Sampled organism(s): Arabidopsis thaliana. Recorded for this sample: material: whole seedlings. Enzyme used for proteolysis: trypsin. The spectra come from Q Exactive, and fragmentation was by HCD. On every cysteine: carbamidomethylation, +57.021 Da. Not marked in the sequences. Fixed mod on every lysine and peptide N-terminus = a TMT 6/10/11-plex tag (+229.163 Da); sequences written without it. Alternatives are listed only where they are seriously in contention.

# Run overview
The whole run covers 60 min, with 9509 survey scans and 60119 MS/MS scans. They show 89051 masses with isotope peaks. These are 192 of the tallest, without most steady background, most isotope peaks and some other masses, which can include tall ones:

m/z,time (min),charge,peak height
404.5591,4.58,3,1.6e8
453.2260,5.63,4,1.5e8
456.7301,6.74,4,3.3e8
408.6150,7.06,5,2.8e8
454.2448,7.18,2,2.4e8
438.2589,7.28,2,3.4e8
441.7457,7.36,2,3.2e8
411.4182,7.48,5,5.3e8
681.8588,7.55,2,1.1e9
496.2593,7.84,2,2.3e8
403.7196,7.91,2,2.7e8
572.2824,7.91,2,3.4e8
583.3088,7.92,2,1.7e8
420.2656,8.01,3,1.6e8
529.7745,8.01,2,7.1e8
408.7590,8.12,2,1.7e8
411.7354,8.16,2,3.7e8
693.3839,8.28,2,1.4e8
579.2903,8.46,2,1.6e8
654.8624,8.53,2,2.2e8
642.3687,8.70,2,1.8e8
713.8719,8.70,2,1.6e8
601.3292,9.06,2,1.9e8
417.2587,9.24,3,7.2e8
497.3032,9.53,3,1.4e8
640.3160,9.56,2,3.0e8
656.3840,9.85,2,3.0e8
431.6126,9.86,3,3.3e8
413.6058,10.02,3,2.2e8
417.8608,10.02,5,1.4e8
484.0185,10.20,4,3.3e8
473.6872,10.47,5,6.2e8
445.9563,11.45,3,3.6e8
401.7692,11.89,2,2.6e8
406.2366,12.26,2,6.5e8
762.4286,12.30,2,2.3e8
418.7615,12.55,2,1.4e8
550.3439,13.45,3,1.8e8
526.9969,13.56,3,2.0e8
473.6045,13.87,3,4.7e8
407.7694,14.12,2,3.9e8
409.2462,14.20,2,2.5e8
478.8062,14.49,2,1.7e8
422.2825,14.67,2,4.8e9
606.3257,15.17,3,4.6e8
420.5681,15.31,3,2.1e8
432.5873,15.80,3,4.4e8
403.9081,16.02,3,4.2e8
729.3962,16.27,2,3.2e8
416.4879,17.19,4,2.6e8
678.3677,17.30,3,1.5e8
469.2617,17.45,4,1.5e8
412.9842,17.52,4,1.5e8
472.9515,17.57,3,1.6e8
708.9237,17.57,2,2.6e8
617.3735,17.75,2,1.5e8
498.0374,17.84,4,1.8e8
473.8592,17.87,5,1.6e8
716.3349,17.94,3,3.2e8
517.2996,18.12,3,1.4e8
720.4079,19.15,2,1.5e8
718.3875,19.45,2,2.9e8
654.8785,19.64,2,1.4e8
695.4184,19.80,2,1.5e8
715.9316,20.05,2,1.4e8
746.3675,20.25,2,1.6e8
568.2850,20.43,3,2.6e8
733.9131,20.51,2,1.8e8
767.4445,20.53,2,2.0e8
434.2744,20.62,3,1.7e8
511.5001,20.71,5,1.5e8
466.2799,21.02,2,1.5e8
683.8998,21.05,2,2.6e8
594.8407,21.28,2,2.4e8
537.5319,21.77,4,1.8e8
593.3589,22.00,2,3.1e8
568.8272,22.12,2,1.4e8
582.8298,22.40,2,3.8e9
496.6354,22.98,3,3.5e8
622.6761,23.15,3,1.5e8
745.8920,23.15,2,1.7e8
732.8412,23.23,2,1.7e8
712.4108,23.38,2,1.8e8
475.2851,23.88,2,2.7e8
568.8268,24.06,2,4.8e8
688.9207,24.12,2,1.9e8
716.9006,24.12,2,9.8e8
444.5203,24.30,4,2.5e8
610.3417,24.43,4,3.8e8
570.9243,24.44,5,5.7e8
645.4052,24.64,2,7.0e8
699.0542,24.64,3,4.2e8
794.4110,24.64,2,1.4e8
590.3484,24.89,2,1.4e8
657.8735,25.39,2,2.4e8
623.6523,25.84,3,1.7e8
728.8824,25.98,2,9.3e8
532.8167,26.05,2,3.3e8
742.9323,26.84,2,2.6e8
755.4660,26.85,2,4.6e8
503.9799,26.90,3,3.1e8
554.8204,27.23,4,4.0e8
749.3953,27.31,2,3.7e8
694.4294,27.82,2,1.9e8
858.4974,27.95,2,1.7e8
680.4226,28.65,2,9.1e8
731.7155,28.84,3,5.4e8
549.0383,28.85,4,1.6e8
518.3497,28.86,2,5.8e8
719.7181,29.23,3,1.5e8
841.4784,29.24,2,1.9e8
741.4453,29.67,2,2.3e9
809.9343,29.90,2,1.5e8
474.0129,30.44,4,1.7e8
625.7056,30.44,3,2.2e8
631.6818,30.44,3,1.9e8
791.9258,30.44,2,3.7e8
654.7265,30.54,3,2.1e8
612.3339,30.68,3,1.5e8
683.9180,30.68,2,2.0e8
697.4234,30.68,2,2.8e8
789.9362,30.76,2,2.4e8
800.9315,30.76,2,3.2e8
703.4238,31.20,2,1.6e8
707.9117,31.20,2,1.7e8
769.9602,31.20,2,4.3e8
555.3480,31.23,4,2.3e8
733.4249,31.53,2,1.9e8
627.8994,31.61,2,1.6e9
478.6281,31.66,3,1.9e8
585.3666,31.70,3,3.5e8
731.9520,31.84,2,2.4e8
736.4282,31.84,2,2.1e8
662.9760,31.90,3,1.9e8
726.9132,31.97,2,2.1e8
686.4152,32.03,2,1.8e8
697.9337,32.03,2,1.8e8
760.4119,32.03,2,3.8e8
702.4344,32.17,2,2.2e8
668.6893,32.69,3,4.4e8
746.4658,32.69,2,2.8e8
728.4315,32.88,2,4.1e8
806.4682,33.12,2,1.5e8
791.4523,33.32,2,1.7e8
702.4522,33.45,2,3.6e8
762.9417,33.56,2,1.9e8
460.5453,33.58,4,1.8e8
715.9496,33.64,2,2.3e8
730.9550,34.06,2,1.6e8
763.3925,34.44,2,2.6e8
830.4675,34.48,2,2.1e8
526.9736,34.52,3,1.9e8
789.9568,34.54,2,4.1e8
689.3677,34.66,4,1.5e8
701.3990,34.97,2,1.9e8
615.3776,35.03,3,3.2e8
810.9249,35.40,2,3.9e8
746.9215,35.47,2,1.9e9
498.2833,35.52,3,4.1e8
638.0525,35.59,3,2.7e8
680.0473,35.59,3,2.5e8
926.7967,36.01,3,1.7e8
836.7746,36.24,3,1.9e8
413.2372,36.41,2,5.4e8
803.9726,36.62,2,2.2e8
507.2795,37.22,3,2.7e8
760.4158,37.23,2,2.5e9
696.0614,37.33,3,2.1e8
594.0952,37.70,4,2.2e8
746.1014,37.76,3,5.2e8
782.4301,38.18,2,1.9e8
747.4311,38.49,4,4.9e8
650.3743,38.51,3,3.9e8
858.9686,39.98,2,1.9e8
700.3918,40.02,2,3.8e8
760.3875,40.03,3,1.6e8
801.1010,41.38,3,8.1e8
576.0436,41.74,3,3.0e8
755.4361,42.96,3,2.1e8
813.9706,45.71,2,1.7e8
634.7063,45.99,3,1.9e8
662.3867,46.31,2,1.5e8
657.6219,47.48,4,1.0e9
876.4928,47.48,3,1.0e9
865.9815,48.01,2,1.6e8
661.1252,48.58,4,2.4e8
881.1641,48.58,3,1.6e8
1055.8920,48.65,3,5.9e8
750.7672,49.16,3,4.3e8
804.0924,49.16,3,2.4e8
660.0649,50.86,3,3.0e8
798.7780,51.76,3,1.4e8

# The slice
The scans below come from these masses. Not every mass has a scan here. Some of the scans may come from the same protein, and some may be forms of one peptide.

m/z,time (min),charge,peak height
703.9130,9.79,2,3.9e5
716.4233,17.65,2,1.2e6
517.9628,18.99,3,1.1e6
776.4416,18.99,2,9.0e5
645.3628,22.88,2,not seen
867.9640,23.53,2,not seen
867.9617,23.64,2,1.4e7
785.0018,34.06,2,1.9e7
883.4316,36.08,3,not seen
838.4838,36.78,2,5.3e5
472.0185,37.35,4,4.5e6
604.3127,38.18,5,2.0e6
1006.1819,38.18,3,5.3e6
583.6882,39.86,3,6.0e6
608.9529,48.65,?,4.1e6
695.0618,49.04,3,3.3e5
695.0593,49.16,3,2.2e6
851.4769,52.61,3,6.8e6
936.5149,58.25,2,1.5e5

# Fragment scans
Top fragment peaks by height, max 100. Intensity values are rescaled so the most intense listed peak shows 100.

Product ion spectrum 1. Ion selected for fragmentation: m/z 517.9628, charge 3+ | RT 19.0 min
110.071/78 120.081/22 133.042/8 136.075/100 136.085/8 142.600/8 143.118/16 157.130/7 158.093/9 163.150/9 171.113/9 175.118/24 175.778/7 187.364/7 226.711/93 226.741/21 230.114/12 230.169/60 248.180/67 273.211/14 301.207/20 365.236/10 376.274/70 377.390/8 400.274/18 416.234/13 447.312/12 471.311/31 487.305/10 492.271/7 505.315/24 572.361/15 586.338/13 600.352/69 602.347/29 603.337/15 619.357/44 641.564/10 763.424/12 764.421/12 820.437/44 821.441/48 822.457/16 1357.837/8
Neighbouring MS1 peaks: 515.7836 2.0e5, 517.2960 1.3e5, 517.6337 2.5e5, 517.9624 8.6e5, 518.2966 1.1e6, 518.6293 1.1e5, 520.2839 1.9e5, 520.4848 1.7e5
Peak annotations:
| m/z | ion |
|---|---|
| 376.274 | y_1 |
| 505.315 | y_2 |
| 619.357 | y_3 |
| 301.207 | b_1 |
| 400.274 | b_2 |
| 471.311 | b_3 |
| 600.352 | b_4 |
| 763.424 | b_5 |
| 820.437 | b_6 |
| 487.305 | y_2-H2O |
| 273.211 | a_1 |
| 572.361 | a_4 |
| 143.118 | VA-CO internal |
| 171.113 | VA internal |
| 136.075 | immonium Y |
| 230.169 | cleaved tag |
Best candidate: AVAEYGLNEK - secure, 99%
Protein: ATP-dependent zinc metalloprotease FTSH 9, chloroplastic (FTSH9, Q9FIM2)

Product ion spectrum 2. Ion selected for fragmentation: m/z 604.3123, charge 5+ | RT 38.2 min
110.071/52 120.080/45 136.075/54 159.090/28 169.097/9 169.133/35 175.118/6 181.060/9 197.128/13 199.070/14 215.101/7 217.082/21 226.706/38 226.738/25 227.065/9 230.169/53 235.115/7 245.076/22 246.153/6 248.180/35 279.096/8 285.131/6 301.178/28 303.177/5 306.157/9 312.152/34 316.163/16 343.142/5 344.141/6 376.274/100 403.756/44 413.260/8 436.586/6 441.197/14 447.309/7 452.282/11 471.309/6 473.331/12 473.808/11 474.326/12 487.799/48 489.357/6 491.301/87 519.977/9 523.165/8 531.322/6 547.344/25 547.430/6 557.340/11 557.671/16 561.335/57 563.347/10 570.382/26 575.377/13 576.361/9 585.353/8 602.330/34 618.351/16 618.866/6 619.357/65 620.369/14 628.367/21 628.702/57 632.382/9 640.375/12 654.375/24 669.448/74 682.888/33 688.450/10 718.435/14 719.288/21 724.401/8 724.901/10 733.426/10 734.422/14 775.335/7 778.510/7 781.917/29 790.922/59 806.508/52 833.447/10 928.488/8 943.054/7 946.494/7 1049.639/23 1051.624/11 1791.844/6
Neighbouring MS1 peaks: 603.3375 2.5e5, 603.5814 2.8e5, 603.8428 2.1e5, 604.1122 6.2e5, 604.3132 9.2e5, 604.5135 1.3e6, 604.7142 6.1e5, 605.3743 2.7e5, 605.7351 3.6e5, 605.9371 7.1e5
Peak annotations:
| m/z | ion |
|---|---|
| 376.274 | y_1 |
| 491.301 | y_2 |
| 246.153 | y_2++ |
| 619.357 | y_3 |
| 718.435 | y_4 |
| 833.447 | y_5 |
| 471.309 | b_3 |
| 570.382 | b_4 |
| 669.448 | b_5 |
| 806.508 | b_6 |
| 403.756 | b_6++ |
| 452.282 | b_7++ |
| 487.799 | b_8++ |
| 561.335 | b_9++ |
| 654.375 | b_10++ |
| 682.888 | b_11++ |
| 790.922 | b_13++ |
| 946.494 | b_16++ |
| 602.330 | y_3-NH3 |
| 301.178 | y_3-H2O++ |
| 724.401 | b_12-H2O++ |
| 781.917 | b_13-H2O++ |
| 778.510 | a_6 |
| 169.097 | PA internal |
| 169.133 | PV-CO internal |
| 197.128 | PV internal |
| 199.070 | TD-H2O internal |
| 215.101 | VD internal |
| 217.082 | TD internal |
| 227.065 | DE-H2O internal |
| 235.115 | HP internal |
| 245.076 | DE internal |
| 279.096 | YD internal |
| 306.157 | HPA internal |
| 312.152 | DPV internal |
| 316.163 | PAF internal |
| 344.141 | VDE internal |
| 441.197 | PVDE internal |
| 523.165 | DEYD internal |
| 719.288 | PVDEYD internal |
| 110.071 | immonium H |
| 120.080 | immonium F |
| 136.075 | immonium Y |
| 159.090 | immonium W |
| 230.169 | cleaved tag |
| 620.369 | y_3 iso1 |
| 724.901 | b_12-H2O++ iso1 |
Best candidate: GIAVVHPAFWGTDPVDEYDVQDK isolated at M+1 - secure, 99%
Protein: Probable carboxylesterase 5 (CXE5, Q9FX94)

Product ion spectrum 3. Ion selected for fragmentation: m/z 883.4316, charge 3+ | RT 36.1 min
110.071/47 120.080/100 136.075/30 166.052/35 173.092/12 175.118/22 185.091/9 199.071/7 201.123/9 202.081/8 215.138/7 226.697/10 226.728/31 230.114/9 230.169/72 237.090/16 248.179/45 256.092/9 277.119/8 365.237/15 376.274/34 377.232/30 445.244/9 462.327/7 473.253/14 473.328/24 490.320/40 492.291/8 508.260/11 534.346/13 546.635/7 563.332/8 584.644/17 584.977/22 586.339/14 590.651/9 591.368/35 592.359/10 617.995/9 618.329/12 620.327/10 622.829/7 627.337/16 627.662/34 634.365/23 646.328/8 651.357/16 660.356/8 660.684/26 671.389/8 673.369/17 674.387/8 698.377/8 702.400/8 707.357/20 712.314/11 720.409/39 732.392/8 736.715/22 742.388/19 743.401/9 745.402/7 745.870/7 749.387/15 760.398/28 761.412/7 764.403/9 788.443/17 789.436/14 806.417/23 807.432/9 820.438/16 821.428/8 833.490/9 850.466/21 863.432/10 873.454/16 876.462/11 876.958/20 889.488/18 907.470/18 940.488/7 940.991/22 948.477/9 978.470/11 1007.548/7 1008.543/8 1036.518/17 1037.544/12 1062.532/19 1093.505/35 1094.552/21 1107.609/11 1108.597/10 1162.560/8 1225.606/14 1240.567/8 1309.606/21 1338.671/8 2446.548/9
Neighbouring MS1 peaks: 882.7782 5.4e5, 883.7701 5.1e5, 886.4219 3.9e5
Peak annotations:
| m/z | ion |
|---|---|
| 376.274 | y_1 |
| 534.346 | y_3 |
| 591.368 | y_4 |
| 720.409 | y_5 |
| 833.490 | y_6 |
| 1007.548 | y_8 |
| 1094.552 | y_9 |
| 620.327 | b_3 |
| 707.357 | b_4 |
| 806.417 | b_5 |
| 863.432 | b_6 |
| 978.470 | b_7 |
| 1093.505 | b_8 |
| 1240.567 | b_9 |
| 702.400 | y_5-H2O |
| 120.080 | immonium F |
| 230.169 | cleaved tag |
| 807.432 | b_5 iso1 |
| 1008.543 | y_8 iso1 |
Best candidate: EFNSVGDDFNSLSSSIEGGTK - probable, 90%
Protein: hypothetical protein (At5g37070, A0A178UQN1)
Likely interfering peptide: QDISSFEGSEIYNQADAAGFIR (3+), giving y_1 175.118, b_2 473.253, y_4 492.291, y_5 563.332, b_3 586.339, y_6 634.365, b_4 673.369, y_7 749.387, b_5 760.398, y_8 820.438, b_6 907.470, y_9 948.477, b_7 1036.518, y_10 1062.532, y_11 1225.606, b_10 1309.606, y_12 1338.671

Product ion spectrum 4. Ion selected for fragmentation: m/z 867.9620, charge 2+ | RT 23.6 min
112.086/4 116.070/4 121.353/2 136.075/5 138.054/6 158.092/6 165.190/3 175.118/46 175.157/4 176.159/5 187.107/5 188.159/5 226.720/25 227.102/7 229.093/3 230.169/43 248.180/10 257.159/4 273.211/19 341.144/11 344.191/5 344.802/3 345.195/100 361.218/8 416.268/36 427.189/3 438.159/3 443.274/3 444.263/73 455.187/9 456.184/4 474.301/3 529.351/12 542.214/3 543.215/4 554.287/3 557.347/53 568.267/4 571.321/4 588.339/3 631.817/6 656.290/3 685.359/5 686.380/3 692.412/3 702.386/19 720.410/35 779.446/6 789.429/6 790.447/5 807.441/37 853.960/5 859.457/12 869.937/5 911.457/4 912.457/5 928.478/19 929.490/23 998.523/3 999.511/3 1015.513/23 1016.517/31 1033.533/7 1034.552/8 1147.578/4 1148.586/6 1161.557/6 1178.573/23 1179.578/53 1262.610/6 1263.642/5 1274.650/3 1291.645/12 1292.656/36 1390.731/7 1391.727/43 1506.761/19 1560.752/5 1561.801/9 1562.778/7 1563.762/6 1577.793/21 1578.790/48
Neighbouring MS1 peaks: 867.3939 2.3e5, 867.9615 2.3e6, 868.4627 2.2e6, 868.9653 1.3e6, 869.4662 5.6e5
Peak annotations:
| m/z | ion |
|---|---|
| 175.118 | y_1 |
| 361.218 | y_3 |
| 474.301 | y_4 |
| 588.339 | y_5 |
| 702.386 | y_6 |
| 928.478 | y_8 |
| 1015.513 | y_9 |
| 1178.573 | y_10 |
| 1390.731 | y_12 |
| 345.195 | b_1 |
| 444.263 | b_2 |
| 557.347 | b_3 |
| 720.410 | b_4 |
| 807.441 | b_5 |
| 1033.533 | b_7 |
| 1147.578 | b_8 |
| 158.092 | y_1-NH3 |
| 257.159 | y_2-NH3 |
| 344.191 | y_3-NH3 |
| 571.321 | y_5-NH3 |
| 685.359 | y_6-NH3 |
| 911.457 | y_8-NH3 |
| 1161.557 | y_10-NH3 |
| 789.429 | b_5-H2O |
| 416.268 | a_2 |
| 529.351 | a_3 |
| 692.412 | a_4 |
| 779.446 | a_5 |
| 187.107 | SV internal |
| 227.102 | PE internal |
| 229.093 | NN internal |
| 341.144 | PEN internal |
| 455.187 | PENN internal |
| 568.267 | PENNL internal |
| 112.086 | immonium R-NH3 |
| 136.075 | immonium Y |
| 230.169 | cleaved tag |
| 456.184 | PENN internal iso1 |
| 1034.552 | b_7 iso1 |
Best candidate: DVIYSPENNLSVR - secure, 99%
Protein: Probable carboxylesterase 5 (CXE5, Q9FX94)

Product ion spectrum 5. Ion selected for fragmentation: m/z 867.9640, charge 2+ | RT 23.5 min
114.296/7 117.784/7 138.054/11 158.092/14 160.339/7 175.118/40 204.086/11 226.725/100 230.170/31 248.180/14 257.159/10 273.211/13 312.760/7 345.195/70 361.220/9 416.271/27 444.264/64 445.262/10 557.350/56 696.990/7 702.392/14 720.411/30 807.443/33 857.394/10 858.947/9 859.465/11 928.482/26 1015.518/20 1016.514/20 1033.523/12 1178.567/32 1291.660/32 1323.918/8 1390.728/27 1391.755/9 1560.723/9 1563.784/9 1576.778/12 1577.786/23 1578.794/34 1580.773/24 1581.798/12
The same precursor as scan 4 and at about the same time. Shared peaks include that scan's b_7, y_1, y_3, y_6, y_8, y_9, y_10 and y_12.
Peak annotations:
| m/z | ion |
|---|---|
| 175.118 | y_1 |
| 361.220 | y_3 |
| 702.392 | y_6 |
| 928.482 | y_8 |
| 1015.518 | y_9 |
| 1178.567 | y_10 |
| 1291.660 | y_11 |
| 1390.728 | y_12 |
| 345.195 | b_1 |
| 444.264 | b_2 |
| 557.350 | b_3 |
| 720.411 | b_4 |
| 807.443 | b_5 |
| 1033.523 | b_7 |
| 158.092 | y_1-NH3 |
| 257.159 | y_2-NH3 |
| 416.271 | a_2 |
| 858.947 | precursor-H2O++ |
| 230.170 | cleaved tag |
| 445.262 | b_2 iso1 |
| 1016.514 | y_9 iso1 |
Best candidate: DVIYSPENNLSVR - secure, 99%
Protein: Probable carboxylesterase 5 (CXE5, Q9FX94)

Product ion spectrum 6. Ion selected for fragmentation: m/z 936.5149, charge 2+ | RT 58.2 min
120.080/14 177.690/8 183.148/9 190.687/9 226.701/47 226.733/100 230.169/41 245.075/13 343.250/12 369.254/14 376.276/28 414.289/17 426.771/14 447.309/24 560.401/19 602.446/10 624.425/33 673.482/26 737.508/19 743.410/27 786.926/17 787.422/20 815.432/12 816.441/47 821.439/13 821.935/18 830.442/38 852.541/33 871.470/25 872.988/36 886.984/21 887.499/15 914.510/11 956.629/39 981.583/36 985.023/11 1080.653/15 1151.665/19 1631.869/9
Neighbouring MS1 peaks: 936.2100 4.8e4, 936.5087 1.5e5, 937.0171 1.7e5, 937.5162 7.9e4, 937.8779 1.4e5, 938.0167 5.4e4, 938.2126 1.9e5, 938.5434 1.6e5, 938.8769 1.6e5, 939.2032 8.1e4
Peak annotations: no ion series assigned
Best candidate: no peptide assigned

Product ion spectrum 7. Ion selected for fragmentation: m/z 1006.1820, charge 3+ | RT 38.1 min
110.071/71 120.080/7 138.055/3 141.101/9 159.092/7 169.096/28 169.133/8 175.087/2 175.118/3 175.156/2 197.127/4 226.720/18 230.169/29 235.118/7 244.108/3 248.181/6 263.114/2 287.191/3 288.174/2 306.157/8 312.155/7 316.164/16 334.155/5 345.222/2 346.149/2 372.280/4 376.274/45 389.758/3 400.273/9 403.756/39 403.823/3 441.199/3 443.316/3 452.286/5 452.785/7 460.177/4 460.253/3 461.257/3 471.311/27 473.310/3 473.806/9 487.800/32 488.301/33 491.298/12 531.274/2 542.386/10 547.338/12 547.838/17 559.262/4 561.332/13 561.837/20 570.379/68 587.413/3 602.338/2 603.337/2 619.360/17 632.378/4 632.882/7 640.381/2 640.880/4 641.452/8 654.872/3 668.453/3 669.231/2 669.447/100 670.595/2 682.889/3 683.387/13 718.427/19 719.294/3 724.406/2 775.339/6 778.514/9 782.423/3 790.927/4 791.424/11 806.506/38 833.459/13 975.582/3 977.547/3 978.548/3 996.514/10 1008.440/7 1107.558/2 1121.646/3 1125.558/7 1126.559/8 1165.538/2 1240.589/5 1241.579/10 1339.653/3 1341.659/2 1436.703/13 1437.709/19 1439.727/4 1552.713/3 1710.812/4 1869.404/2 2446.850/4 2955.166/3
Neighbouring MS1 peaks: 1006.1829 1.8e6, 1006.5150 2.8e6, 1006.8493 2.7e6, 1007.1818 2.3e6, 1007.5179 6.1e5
Peak annotations:
| m/z | ion |
|---|---|
| 376.274 | y_1 |
| 491.298 | y_2 |
| 619.360 | y_3 |
| 718.427 | y_4 |
| 833.459 | y_5 |
| 996.514 | y_6 |
| 1125.558 | y_7 |
| 1240.589 | y_8 |
| 1339.653 | y_9 |
| 1436.703 | y_10 |
| 287.191 | b_1 |
| 400.273 | b_2 |
| 471.311 | b_3 |
| 570.379 | b_4 |
| 669.447 | b_5 |
| 806.506 | b_6 |
| 403.756 | b_6++ |
| 452.286 | b_7++ |
| 487.800 | b_8++ |
| 561.332 | b_9++ |
| 682.889 | b_11++ |
| 790.927 | b_13++ |
| 602.338 | y_3-NH3 |
| 1107.558 | y_7-H2O |
| 1165.538 | y_18-H2O++ |
| 724.406 | b_12-H2O++ |
| 372.280 | a_2 |
| 443.316 | a_3 |
| 542.386 | a_4 |
| 641.452 | a_5 |
| 778.514 | a_6 |
| 141.101 | PA-CO internal |
| 169.096 | PA internal |
| 169.133 | PV-CO internal |
| 197.127 | PV internal |
| 235.118 | HP internal |
| 244.108 | WG internal |
| 306.157 | HPA internal |
| 312.155 | DPV internal |
| 316.164 | PAF internal |
| 334.155 | FW internal |
| 441.199 | PVDE internal |
| 460.177 | WGTD internal |
| 559.262 | PAFWG internal |
| 719.294 | PVDEYD internal |
| 110.071 | immonium H |
| 120.080 | immonium F |
| 159.092 | immonium W |
| 230.169 | cleaved tag |
| 488.301 | b_8++ iso1 |
| 1126.559 | y_7 iso1 |
| 1437.709 | y_10 iso1 |
Best candidate: GIAVVHPAFWGTDPVDEYDVQDK - secure, 99%
Protein: Probable carboxylesterase 5 (CXE5, Q9FX94)

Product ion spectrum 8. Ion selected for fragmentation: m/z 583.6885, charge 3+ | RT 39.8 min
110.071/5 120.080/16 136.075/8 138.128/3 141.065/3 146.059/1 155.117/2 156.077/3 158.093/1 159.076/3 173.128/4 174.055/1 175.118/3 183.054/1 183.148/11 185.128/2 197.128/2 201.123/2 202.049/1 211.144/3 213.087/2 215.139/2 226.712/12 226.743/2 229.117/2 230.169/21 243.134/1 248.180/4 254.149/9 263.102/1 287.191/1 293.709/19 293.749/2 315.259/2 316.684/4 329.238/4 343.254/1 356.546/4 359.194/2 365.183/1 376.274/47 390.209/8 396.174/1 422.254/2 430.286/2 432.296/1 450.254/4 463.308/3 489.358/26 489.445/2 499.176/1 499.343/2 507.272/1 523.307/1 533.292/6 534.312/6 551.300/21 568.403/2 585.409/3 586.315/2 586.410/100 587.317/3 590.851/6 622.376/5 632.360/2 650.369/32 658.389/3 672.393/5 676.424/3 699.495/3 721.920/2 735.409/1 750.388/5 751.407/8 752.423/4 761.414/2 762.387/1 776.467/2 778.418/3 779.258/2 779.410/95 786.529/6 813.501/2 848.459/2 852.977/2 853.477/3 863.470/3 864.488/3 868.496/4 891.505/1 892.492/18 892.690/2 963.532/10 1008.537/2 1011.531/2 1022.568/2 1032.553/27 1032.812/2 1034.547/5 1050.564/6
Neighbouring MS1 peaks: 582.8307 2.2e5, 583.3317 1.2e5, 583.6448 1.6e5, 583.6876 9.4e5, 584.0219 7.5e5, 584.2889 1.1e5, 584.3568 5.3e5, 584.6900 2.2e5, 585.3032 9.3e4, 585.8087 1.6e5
Peak annotations:
| m/z | ion |
|---|---|
| 376.274 | y_1 |
| 489.358 | y_2 |
| 586.410 | y_3 |
| 293.709 | y_3++ |
| 699.495 | y_4 |
| 786.529 | y_5 |
| 287.191 | b_1 |
| 450.254 | b_2 |
| 551.300 | b_3 |
| 650.369 | b_4 |
| 779.410 | b_5 |
| 892.492 | b_6 |
| 963.532 | b_7 |
| 1050.564 | b_8 |
| 568.403 | y_3-H2O |
| 533.292 | b_3-H2O |
| 632.360 | b_4-H2O |
| 1032.553 | b_8-H2O |
| 422.254 | a_2 |
| 523.307 | a_3 |
| 622.376 | a_4 |
| 751.407 | a_5 |
| 864.488 | a_6 |
| 1022.568 | a_8 |
| 141.065 | AS-H2O internal |
| 159.076 | AS internal |
| 173.128 | TV-CO internal |
| 183.148 | LP-CO internal |
| 185.128 | LA internal |
| 201.123 | TV internal |
| 211.144 | LP internal |
| 215.139 | EL-CO internal |
| 229.117 | VE internal |
| 243.134 | EL internal |
| 136.075 | immonium Y |
| 230.169 | cleaved tag |
| 752.423 | a_5 iso1 |
Best candidate: GYTVELASLPLK - secure, 99%
Protein: PnsB1 (AXX17_At1g16750, A0A178WIH5)

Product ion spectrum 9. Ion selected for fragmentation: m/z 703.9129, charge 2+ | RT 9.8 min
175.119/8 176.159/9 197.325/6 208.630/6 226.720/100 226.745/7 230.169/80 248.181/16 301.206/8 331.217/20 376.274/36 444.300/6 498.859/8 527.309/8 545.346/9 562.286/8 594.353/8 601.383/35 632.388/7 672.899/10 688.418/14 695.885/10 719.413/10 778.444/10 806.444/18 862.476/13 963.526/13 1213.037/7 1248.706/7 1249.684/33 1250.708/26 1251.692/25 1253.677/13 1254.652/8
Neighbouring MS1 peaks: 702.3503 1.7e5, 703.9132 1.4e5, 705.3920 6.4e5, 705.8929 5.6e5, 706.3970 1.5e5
Peak annotations:
| m/z | ion |
|---|---|
| 376.274 | y_1 |
| 601.383 | y_3 |
| 688.418 | y_4 |
| 862.476 | y_6 |
| 963.526 | y_7 |
| 331.217 | b_1 |
| 444.300 | b_2 |
| 545.346 | b_3 |
| 719.413 | b_5 |
| 806.444 | b_6 |
| 778.444 | a_6 |
| 230.169 | cleaved tag |
Best candidate: TLTSSSPQK - secure, 99%
Protein: Protein SEEDLING PLASTID DEVELOPMENT 1 (SPD1, F4J3R7)

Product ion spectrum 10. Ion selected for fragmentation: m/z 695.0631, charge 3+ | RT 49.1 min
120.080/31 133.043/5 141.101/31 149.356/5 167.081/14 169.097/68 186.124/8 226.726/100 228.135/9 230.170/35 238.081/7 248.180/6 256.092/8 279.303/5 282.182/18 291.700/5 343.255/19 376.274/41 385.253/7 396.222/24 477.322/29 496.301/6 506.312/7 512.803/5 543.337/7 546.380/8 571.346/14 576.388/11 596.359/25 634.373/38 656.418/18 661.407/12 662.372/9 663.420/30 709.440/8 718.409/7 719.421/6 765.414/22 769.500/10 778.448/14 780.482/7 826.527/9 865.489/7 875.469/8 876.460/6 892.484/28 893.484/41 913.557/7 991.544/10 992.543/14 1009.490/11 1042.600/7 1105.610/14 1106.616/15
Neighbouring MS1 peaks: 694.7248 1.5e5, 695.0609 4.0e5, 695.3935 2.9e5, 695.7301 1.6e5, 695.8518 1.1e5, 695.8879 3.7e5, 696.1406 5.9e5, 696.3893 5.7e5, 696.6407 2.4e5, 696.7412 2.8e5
Peak annotations:
| m/z | ion |
|---|---|
| 376.274 | y_1 |
| 596.359 | y_3 |
| 709.440 | y_4 |
| 780.482 | y_5 |
| 543.337 | b_3 |
| 656.418 | b_4 |
| 769.500 | b_5 |
| 826.527 | b_6 |
| 913.557 | b_7 |
| 1042.600 | b_8 |
| 120.080 | immonium F |
| 230.170 | cleaved tag |
Best candidate: ALELLGSEFNAIGYK - secure, 98%
Protein: T7N9.21 (At1g27150, Q9LFX3)

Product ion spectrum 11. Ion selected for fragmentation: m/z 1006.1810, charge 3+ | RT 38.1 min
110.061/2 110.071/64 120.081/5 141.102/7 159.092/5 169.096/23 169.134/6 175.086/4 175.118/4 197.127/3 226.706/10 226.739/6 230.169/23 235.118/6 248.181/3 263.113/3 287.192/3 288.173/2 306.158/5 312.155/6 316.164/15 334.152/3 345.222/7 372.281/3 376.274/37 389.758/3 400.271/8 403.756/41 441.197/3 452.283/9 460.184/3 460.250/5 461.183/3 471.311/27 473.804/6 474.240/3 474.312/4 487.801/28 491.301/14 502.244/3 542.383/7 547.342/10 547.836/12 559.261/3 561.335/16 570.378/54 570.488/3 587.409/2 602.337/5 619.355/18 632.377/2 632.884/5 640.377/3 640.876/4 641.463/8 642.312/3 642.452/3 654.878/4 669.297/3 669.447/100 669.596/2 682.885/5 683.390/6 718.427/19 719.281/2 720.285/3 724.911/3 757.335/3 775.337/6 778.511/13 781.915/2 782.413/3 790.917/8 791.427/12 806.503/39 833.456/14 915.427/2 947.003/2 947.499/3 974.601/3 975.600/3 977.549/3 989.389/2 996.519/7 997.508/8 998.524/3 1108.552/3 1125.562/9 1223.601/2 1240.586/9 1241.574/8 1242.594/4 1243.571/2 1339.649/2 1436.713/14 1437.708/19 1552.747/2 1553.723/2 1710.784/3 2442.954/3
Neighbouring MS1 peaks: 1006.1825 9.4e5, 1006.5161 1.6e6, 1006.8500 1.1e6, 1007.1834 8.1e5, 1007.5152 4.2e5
The same precursor as scan 7 and at about the same time. Recurring here: that scan's y_3, y_4, y_5, y_6, y_7, y_8, y_9 and y_10.
Peak annotations:
| m/z | ion |
|---|---|
| 376.274 | y_1 |
| 491.301 | y_2 |
| 619.355 | y_3 |
| 718.427 | y_4 |
| 833.456 | y_5 |
| 996.519 | y_6 |
| 1125.562 | y_7 |
| 1240.586 | y_8 |
| 1339.649 | y_9 |
| 1436.713 | y_10 |
| 287.192 | b_1 |
| 400.271 | b_2 |
| 471.311 | b_3 |
| 570.378 | b_4 |
| 669.447 | b_5 |
| 806.503 | b_6 |
| 403.756 | b_6++ |
| 452.283 | b_7++ |
| 974.601 | b_8 |
| 487.801 | b_8++ |
| 561.335 | b_9++ |
| 682.885 | b_11++ |
| 790.917 | b_13++ |
| 602.337 | y_3-NH3 |
| 781.915 | b_13-H2O++ |
| 372.281 | a_2 |
| 542.383 | a_4 |
| 778.511 | a_6 |
| 141.102 | PA-CO internal |
| 169.096 | PA internal |
| 169.134 | PV-CO internal |
| 197.127 | PV internal |
| 235.118 | HP internal |
| 306.158 | HPA internal |
| 312.155 | DPV internal |
| 316.164 | PAF internal |
| 334.152 | FW internal |
| 441.197 | PVDE internal |
| 460.184 | WGTD internal |
| 502.244 | PAFW internal |
| 559.261 | PAFWG internal |
| 719.281 | PVDEYD internal |
| 110.071 | immonium H |
| 120.081 | immonium F |
| 159.092 | immonium W |
| 230.169 | cleaved tag |
| 683.390 | b_11++ iso1 |
| 782.413 | b_13-H2O++ iso1 |
| 791.427 | b_13++ iso1 |
| 975.600 | b_8 iso1 |
| 997.508 | y_6 iso1 |
| 998.524 | y_6 iso2 |
| 1241.574 | y_8 iso1 |
| 1242.594 | y_8 iso2 |
| 1437.708 | y_10 iso1 |
Best candidate: GIAVVHPAFWGTDPVDEYDVQDK - secure, 99%
Protein: Probable carboxylesterase 5 (CXE5, Q9FX94)

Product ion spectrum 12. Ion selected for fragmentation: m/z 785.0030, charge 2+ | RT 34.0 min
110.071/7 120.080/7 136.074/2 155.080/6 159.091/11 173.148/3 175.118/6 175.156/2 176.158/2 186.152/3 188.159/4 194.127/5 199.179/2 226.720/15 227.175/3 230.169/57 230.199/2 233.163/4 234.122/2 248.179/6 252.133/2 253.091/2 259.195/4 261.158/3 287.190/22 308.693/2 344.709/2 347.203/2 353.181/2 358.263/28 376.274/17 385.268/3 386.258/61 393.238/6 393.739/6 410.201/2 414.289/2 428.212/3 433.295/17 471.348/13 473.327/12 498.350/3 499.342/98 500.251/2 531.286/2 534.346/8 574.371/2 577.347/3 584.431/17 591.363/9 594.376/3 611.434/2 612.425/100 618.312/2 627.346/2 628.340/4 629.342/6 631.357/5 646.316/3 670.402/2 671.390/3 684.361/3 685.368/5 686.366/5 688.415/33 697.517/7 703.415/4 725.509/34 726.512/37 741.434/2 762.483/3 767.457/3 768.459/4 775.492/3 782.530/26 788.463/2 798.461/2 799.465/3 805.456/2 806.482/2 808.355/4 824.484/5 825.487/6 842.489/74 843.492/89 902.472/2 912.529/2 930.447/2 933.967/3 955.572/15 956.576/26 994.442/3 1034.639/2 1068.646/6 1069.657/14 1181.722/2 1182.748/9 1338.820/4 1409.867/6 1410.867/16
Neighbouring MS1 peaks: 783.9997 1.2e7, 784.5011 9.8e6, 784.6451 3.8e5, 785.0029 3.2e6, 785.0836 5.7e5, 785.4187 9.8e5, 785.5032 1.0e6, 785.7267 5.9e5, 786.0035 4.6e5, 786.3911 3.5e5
Peak annotations:
| m/z | ion |
|---|---|
| 376.274 | y_1 |
| 433.295 | y_2 |
| 534.346 | y_3 |
| 591.363 | y_4 |
| 688.415 | y_5 |
| 287.190 | b_1 |
| 386.258 | b_2 |
| 499.342 | b_3 |
| 612.425 | b_4 |
| 670.402 | y_5-H2O |
| 671.390 | y_5-NH3 |
| 259.195 | a_1 |
| 358.263 | a_2 |
| 471.348 | a_3 |
| 584.431 | a_4 |
| 230.169 | cleaved tag |
Best candidate: GVLLVGLPGTGK - probable, 90%
Protein: ATP-dependent zinc metalloprotease FTSH 9, chloroplastic (FTSH9, Q9FIM2) (or a close relative)

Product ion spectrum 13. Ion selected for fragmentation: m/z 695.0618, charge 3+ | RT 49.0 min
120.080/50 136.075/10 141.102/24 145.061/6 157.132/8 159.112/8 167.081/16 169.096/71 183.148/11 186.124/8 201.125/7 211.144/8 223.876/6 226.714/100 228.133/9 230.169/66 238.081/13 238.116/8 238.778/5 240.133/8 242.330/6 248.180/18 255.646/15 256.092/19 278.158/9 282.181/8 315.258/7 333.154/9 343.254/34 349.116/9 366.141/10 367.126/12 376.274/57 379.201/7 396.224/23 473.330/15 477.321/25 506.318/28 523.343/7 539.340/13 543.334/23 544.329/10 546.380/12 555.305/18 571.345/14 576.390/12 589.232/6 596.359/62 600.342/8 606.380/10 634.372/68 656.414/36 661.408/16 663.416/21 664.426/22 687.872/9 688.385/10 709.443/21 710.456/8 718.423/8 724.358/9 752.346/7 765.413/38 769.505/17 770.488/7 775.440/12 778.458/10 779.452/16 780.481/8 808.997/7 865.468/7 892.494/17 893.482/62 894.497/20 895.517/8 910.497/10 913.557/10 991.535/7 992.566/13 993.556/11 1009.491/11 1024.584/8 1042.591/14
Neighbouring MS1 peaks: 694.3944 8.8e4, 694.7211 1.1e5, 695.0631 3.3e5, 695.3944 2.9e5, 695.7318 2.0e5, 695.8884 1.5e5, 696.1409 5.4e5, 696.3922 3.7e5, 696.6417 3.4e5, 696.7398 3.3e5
Same precursor as scan 10 and at about the same time. Recurring here: scan 10's b_4, b_5, b_7, b_8, y_1, y_3, y_4 and y_5.
Peak annotations:
| m/z | ion |
|---|---|
| 376.274 | y_1 |
| 539.340 | y_2 |
| 596.359 | y_3 |
| 709.443 | y_4 |
| 780.481 | y_5 |
| 543.334 | b_3 |
| 656.414 | b_4 |
| 769.505 | b_5 |
| 913.557 | b_7 |
| 1042.591 | b_8 |
| 1024.584 | b_8-H2O |
| 333.154 | FNA internal |
| 120.080 | immonium F |
| 136.075 | immonium Y |
| 230.169 | cleaved tag |
| 544.329 | b_3 iso1 |
| 710.456 | y_4 iso1 |
Best candidate: ALELLGSEFNAIGYK - secure, 99%
Protein: T7N9.21 (At1g27150, Q9LFX3)

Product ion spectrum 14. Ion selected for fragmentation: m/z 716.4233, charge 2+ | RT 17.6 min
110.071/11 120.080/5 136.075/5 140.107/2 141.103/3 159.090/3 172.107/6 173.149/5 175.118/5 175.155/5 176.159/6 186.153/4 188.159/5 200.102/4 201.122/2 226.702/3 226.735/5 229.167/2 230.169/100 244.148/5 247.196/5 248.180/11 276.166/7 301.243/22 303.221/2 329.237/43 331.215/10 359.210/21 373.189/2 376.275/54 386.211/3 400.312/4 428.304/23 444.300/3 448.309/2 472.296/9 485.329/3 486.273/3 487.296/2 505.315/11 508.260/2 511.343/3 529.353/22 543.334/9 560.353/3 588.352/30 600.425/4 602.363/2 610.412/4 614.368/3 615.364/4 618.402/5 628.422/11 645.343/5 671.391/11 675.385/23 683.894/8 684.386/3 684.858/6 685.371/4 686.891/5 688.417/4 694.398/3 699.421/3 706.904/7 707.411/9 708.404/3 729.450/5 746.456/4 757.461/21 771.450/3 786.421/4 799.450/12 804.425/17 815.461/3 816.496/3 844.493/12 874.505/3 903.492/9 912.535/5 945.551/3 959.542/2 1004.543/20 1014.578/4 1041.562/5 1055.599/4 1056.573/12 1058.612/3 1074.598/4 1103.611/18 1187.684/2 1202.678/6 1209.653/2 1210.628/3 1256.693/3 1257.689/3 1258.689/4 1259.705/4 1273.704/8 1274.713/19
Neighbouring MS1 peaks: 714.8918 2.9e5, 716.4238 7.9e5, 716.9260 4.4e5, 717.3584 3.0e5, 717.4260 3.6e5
Peak annotations:
| m/z | ion |
|---|---|
| 376.275 | y_1 |
| 588.352 | y_3 |
| 675.385 | y_4 |
| 804.425 | y_5 |
| 903.492 | y_6 |
| 1004.543 | y_7 |
| 1103.611 | y_8 |
| 329.237 | b_1 |
| 428.304 | b_2 |
| 529.353 | b_3 |
| 628.422 | b_4 |
| 757.461 | b_5 |
| 844.493 | b_6 |
| 1056.573 | b_8 |
| 786.421 | y_5-H2O |
| 511.343 | b_3-H2O |
| 610.412 | b_4-H2O |
| 301.243 | a_1 |
| 400.312 | a_2 |
| 600.425 | a_4 |
| 816.496 | a_6 |
| 707.411 | precursor-H2O++ |
| 201.122 | VT internal |
| 230.169 | cleaved tag |
Best candidate: VVTVESPDK - secure, 99%
Protein: ATP-dependent zinc metalloprotease FTSH 9, chloroplastic (FTSH9, Q9FIM2)

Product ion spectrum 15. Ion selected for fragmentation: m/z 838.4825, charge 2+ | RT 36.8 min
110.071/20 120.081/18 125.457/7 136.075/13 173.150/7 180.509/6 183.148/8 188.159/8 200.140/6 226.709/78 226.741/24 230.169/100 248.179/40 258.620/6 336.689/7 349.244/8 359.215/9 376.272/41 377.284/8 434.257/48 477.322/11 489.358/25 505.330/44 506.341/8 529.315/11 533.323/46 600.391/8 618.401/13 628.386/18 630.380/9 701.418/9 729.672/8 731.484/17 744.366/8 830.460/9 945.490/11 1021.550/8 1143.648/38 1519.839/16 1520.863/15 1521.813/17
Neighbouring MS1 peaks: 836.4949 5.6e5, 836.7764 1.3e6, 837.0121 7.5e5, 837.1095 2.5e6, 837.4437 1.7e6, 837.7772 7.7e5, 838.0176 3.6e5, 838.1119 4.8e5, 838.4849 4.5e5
Peak annotations:
| m/z | ion |
|---|---|
| 376.272 | y_1 |
| 489.358 | y_2 |
| 618.401 | y_3 |
| 731.484 | y_4 |
| 1143.648 | y_8 |
| 434.257 | b_2 |
| 533.323 | b_3 |
| 630.380 | b_4 |
| 701.418 | b_5 |
| 830.460 | b_6 |
| 945.490 | b_7 |
| 600.391 | y_3-H2O |
| 349.244 | a_1 |
| 505.330 | a_3 |
| 120.081 | immonium F |
| 230.169 | cleaved tag |
| 506.341 | a_3 iso1 |
Best candidate: FGVPAEDLELK - secure, 99%
Protein: Probable RNA 3'-terminal phosphate cyclase-like protein (At5g22100, Q9C578)

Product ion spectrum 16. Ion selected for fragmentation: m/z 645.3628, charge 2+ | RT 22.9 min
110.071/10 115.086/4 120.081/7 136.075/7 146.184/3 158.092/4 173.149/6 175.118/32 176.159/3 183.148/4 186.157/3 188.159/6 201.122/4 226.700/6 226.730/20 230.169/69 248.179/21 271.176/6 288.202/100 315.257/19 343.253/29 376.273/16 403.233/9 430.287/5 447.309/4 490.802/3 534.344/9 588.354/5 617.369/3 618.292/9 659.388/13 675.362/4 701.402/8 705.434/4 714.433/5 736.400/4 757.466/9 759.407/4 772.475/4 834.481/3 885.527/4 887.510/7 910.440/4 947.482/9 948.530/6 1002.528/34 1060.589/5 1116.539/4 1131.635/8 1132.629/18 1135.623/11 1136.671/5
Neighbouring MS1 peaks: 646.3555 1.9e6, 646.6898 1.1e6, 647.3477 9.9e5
Peak annotations:
| m/z | ion |
|---|---|
| 175.118 | y_1 |
| 288.202 | y_2 |
| 403.233 | y_3 |
| 759.407 | y_7 |
| 947.482 | y_9 |
| 343.253 | b_1 |
| 430.287 | b_2 |
| 588.354 | b_4 |
| 659.388 | b_5 |
| 772.475 | b_6 |
| 887.510 | b_7 |
| 1002.528 | b_8 |
| 158.092 | y_1-NH3 |
| 271.176 | y_2-NH3 |
| 315.257 | a_1 |
| 230.169 | cleaved tag |
Best candidate: ISTGALDDIR - secure, 99%
Protein: ATP-dependent zinc metalloprotease FTSH 9, chloroplastic (FTSH9, Q9FIM2)

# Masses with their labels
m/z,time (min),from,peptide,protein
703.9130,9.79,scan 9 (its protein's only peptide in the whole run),TLTSSSPQK,SPD1 (rests on one peptide)
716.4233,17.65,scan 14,VVTVESPDK,FTSH9
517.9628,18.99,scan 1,AVAEYGLNEK,FTSH9
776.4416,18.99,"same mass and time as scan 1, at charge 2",AVAEYGLNEK,FTSH9
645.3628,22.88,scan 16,ISTGALDDIR,FTSH9
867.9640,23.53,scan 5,DVIYSPENNLSVR,CXE5
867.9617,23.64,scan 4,DVIYSPENNLSVR,CXE5
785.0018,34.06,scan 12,GVLLVGLPGTGK,FTSH9 (or a close relative)
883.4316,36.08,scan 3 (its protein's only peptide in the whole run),EFNSVGDDFNSLSSSIEGGTK,hypothetical protein (A0A178UQN1) (rests on one peptide)
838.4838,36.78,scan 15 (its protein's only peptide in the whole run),FGVPAEDLELK,At5g22100 (rests on one peptide)
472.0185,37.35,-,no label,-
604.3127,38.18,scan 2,GIAVVHPAFWGTDPVDEYDVQDK isolated at M+1,CXE5
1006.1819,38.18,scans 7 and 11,GIAVVHPAFWGTDPVDEYDVQDK,CXE5
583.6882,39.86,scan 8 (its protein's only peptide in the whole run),GYTVELASLPLK,PnsB1 (A0A178WIH5) (rests on one peptide)
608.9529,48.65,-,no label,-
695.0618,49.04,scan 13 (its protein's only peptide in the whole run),ALELLGSEFNAIGYK,T7N9.21 (Q9LFX3) (rests on one peptide)
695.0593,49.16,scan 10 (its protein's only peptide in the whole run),ALELLGSEFNAIGYK,T7N9.21 (Q9LFX3) (rests on one peptide)
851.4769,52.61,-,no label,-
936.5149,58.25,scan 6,no label,-

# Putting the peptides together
- Scans 1, 12, 14 and 16: 4 peptides of ATP-dependent zinc metalloprotease FTSH 9, chloroplastic (FTSH9, Q9FIM2). These scans cover residues 364-375, 494-502, 670-679 and 688-697 of its 806 residues. 1 of the peptides could also come from a close relative.
- Scans 2, 4, 5, 7 and 11: 2 peptides of Probable carboxylesterase 5 (CXE5, Q9FX94). These scans cover residues 44-56 and 188-210 of its 319 residues.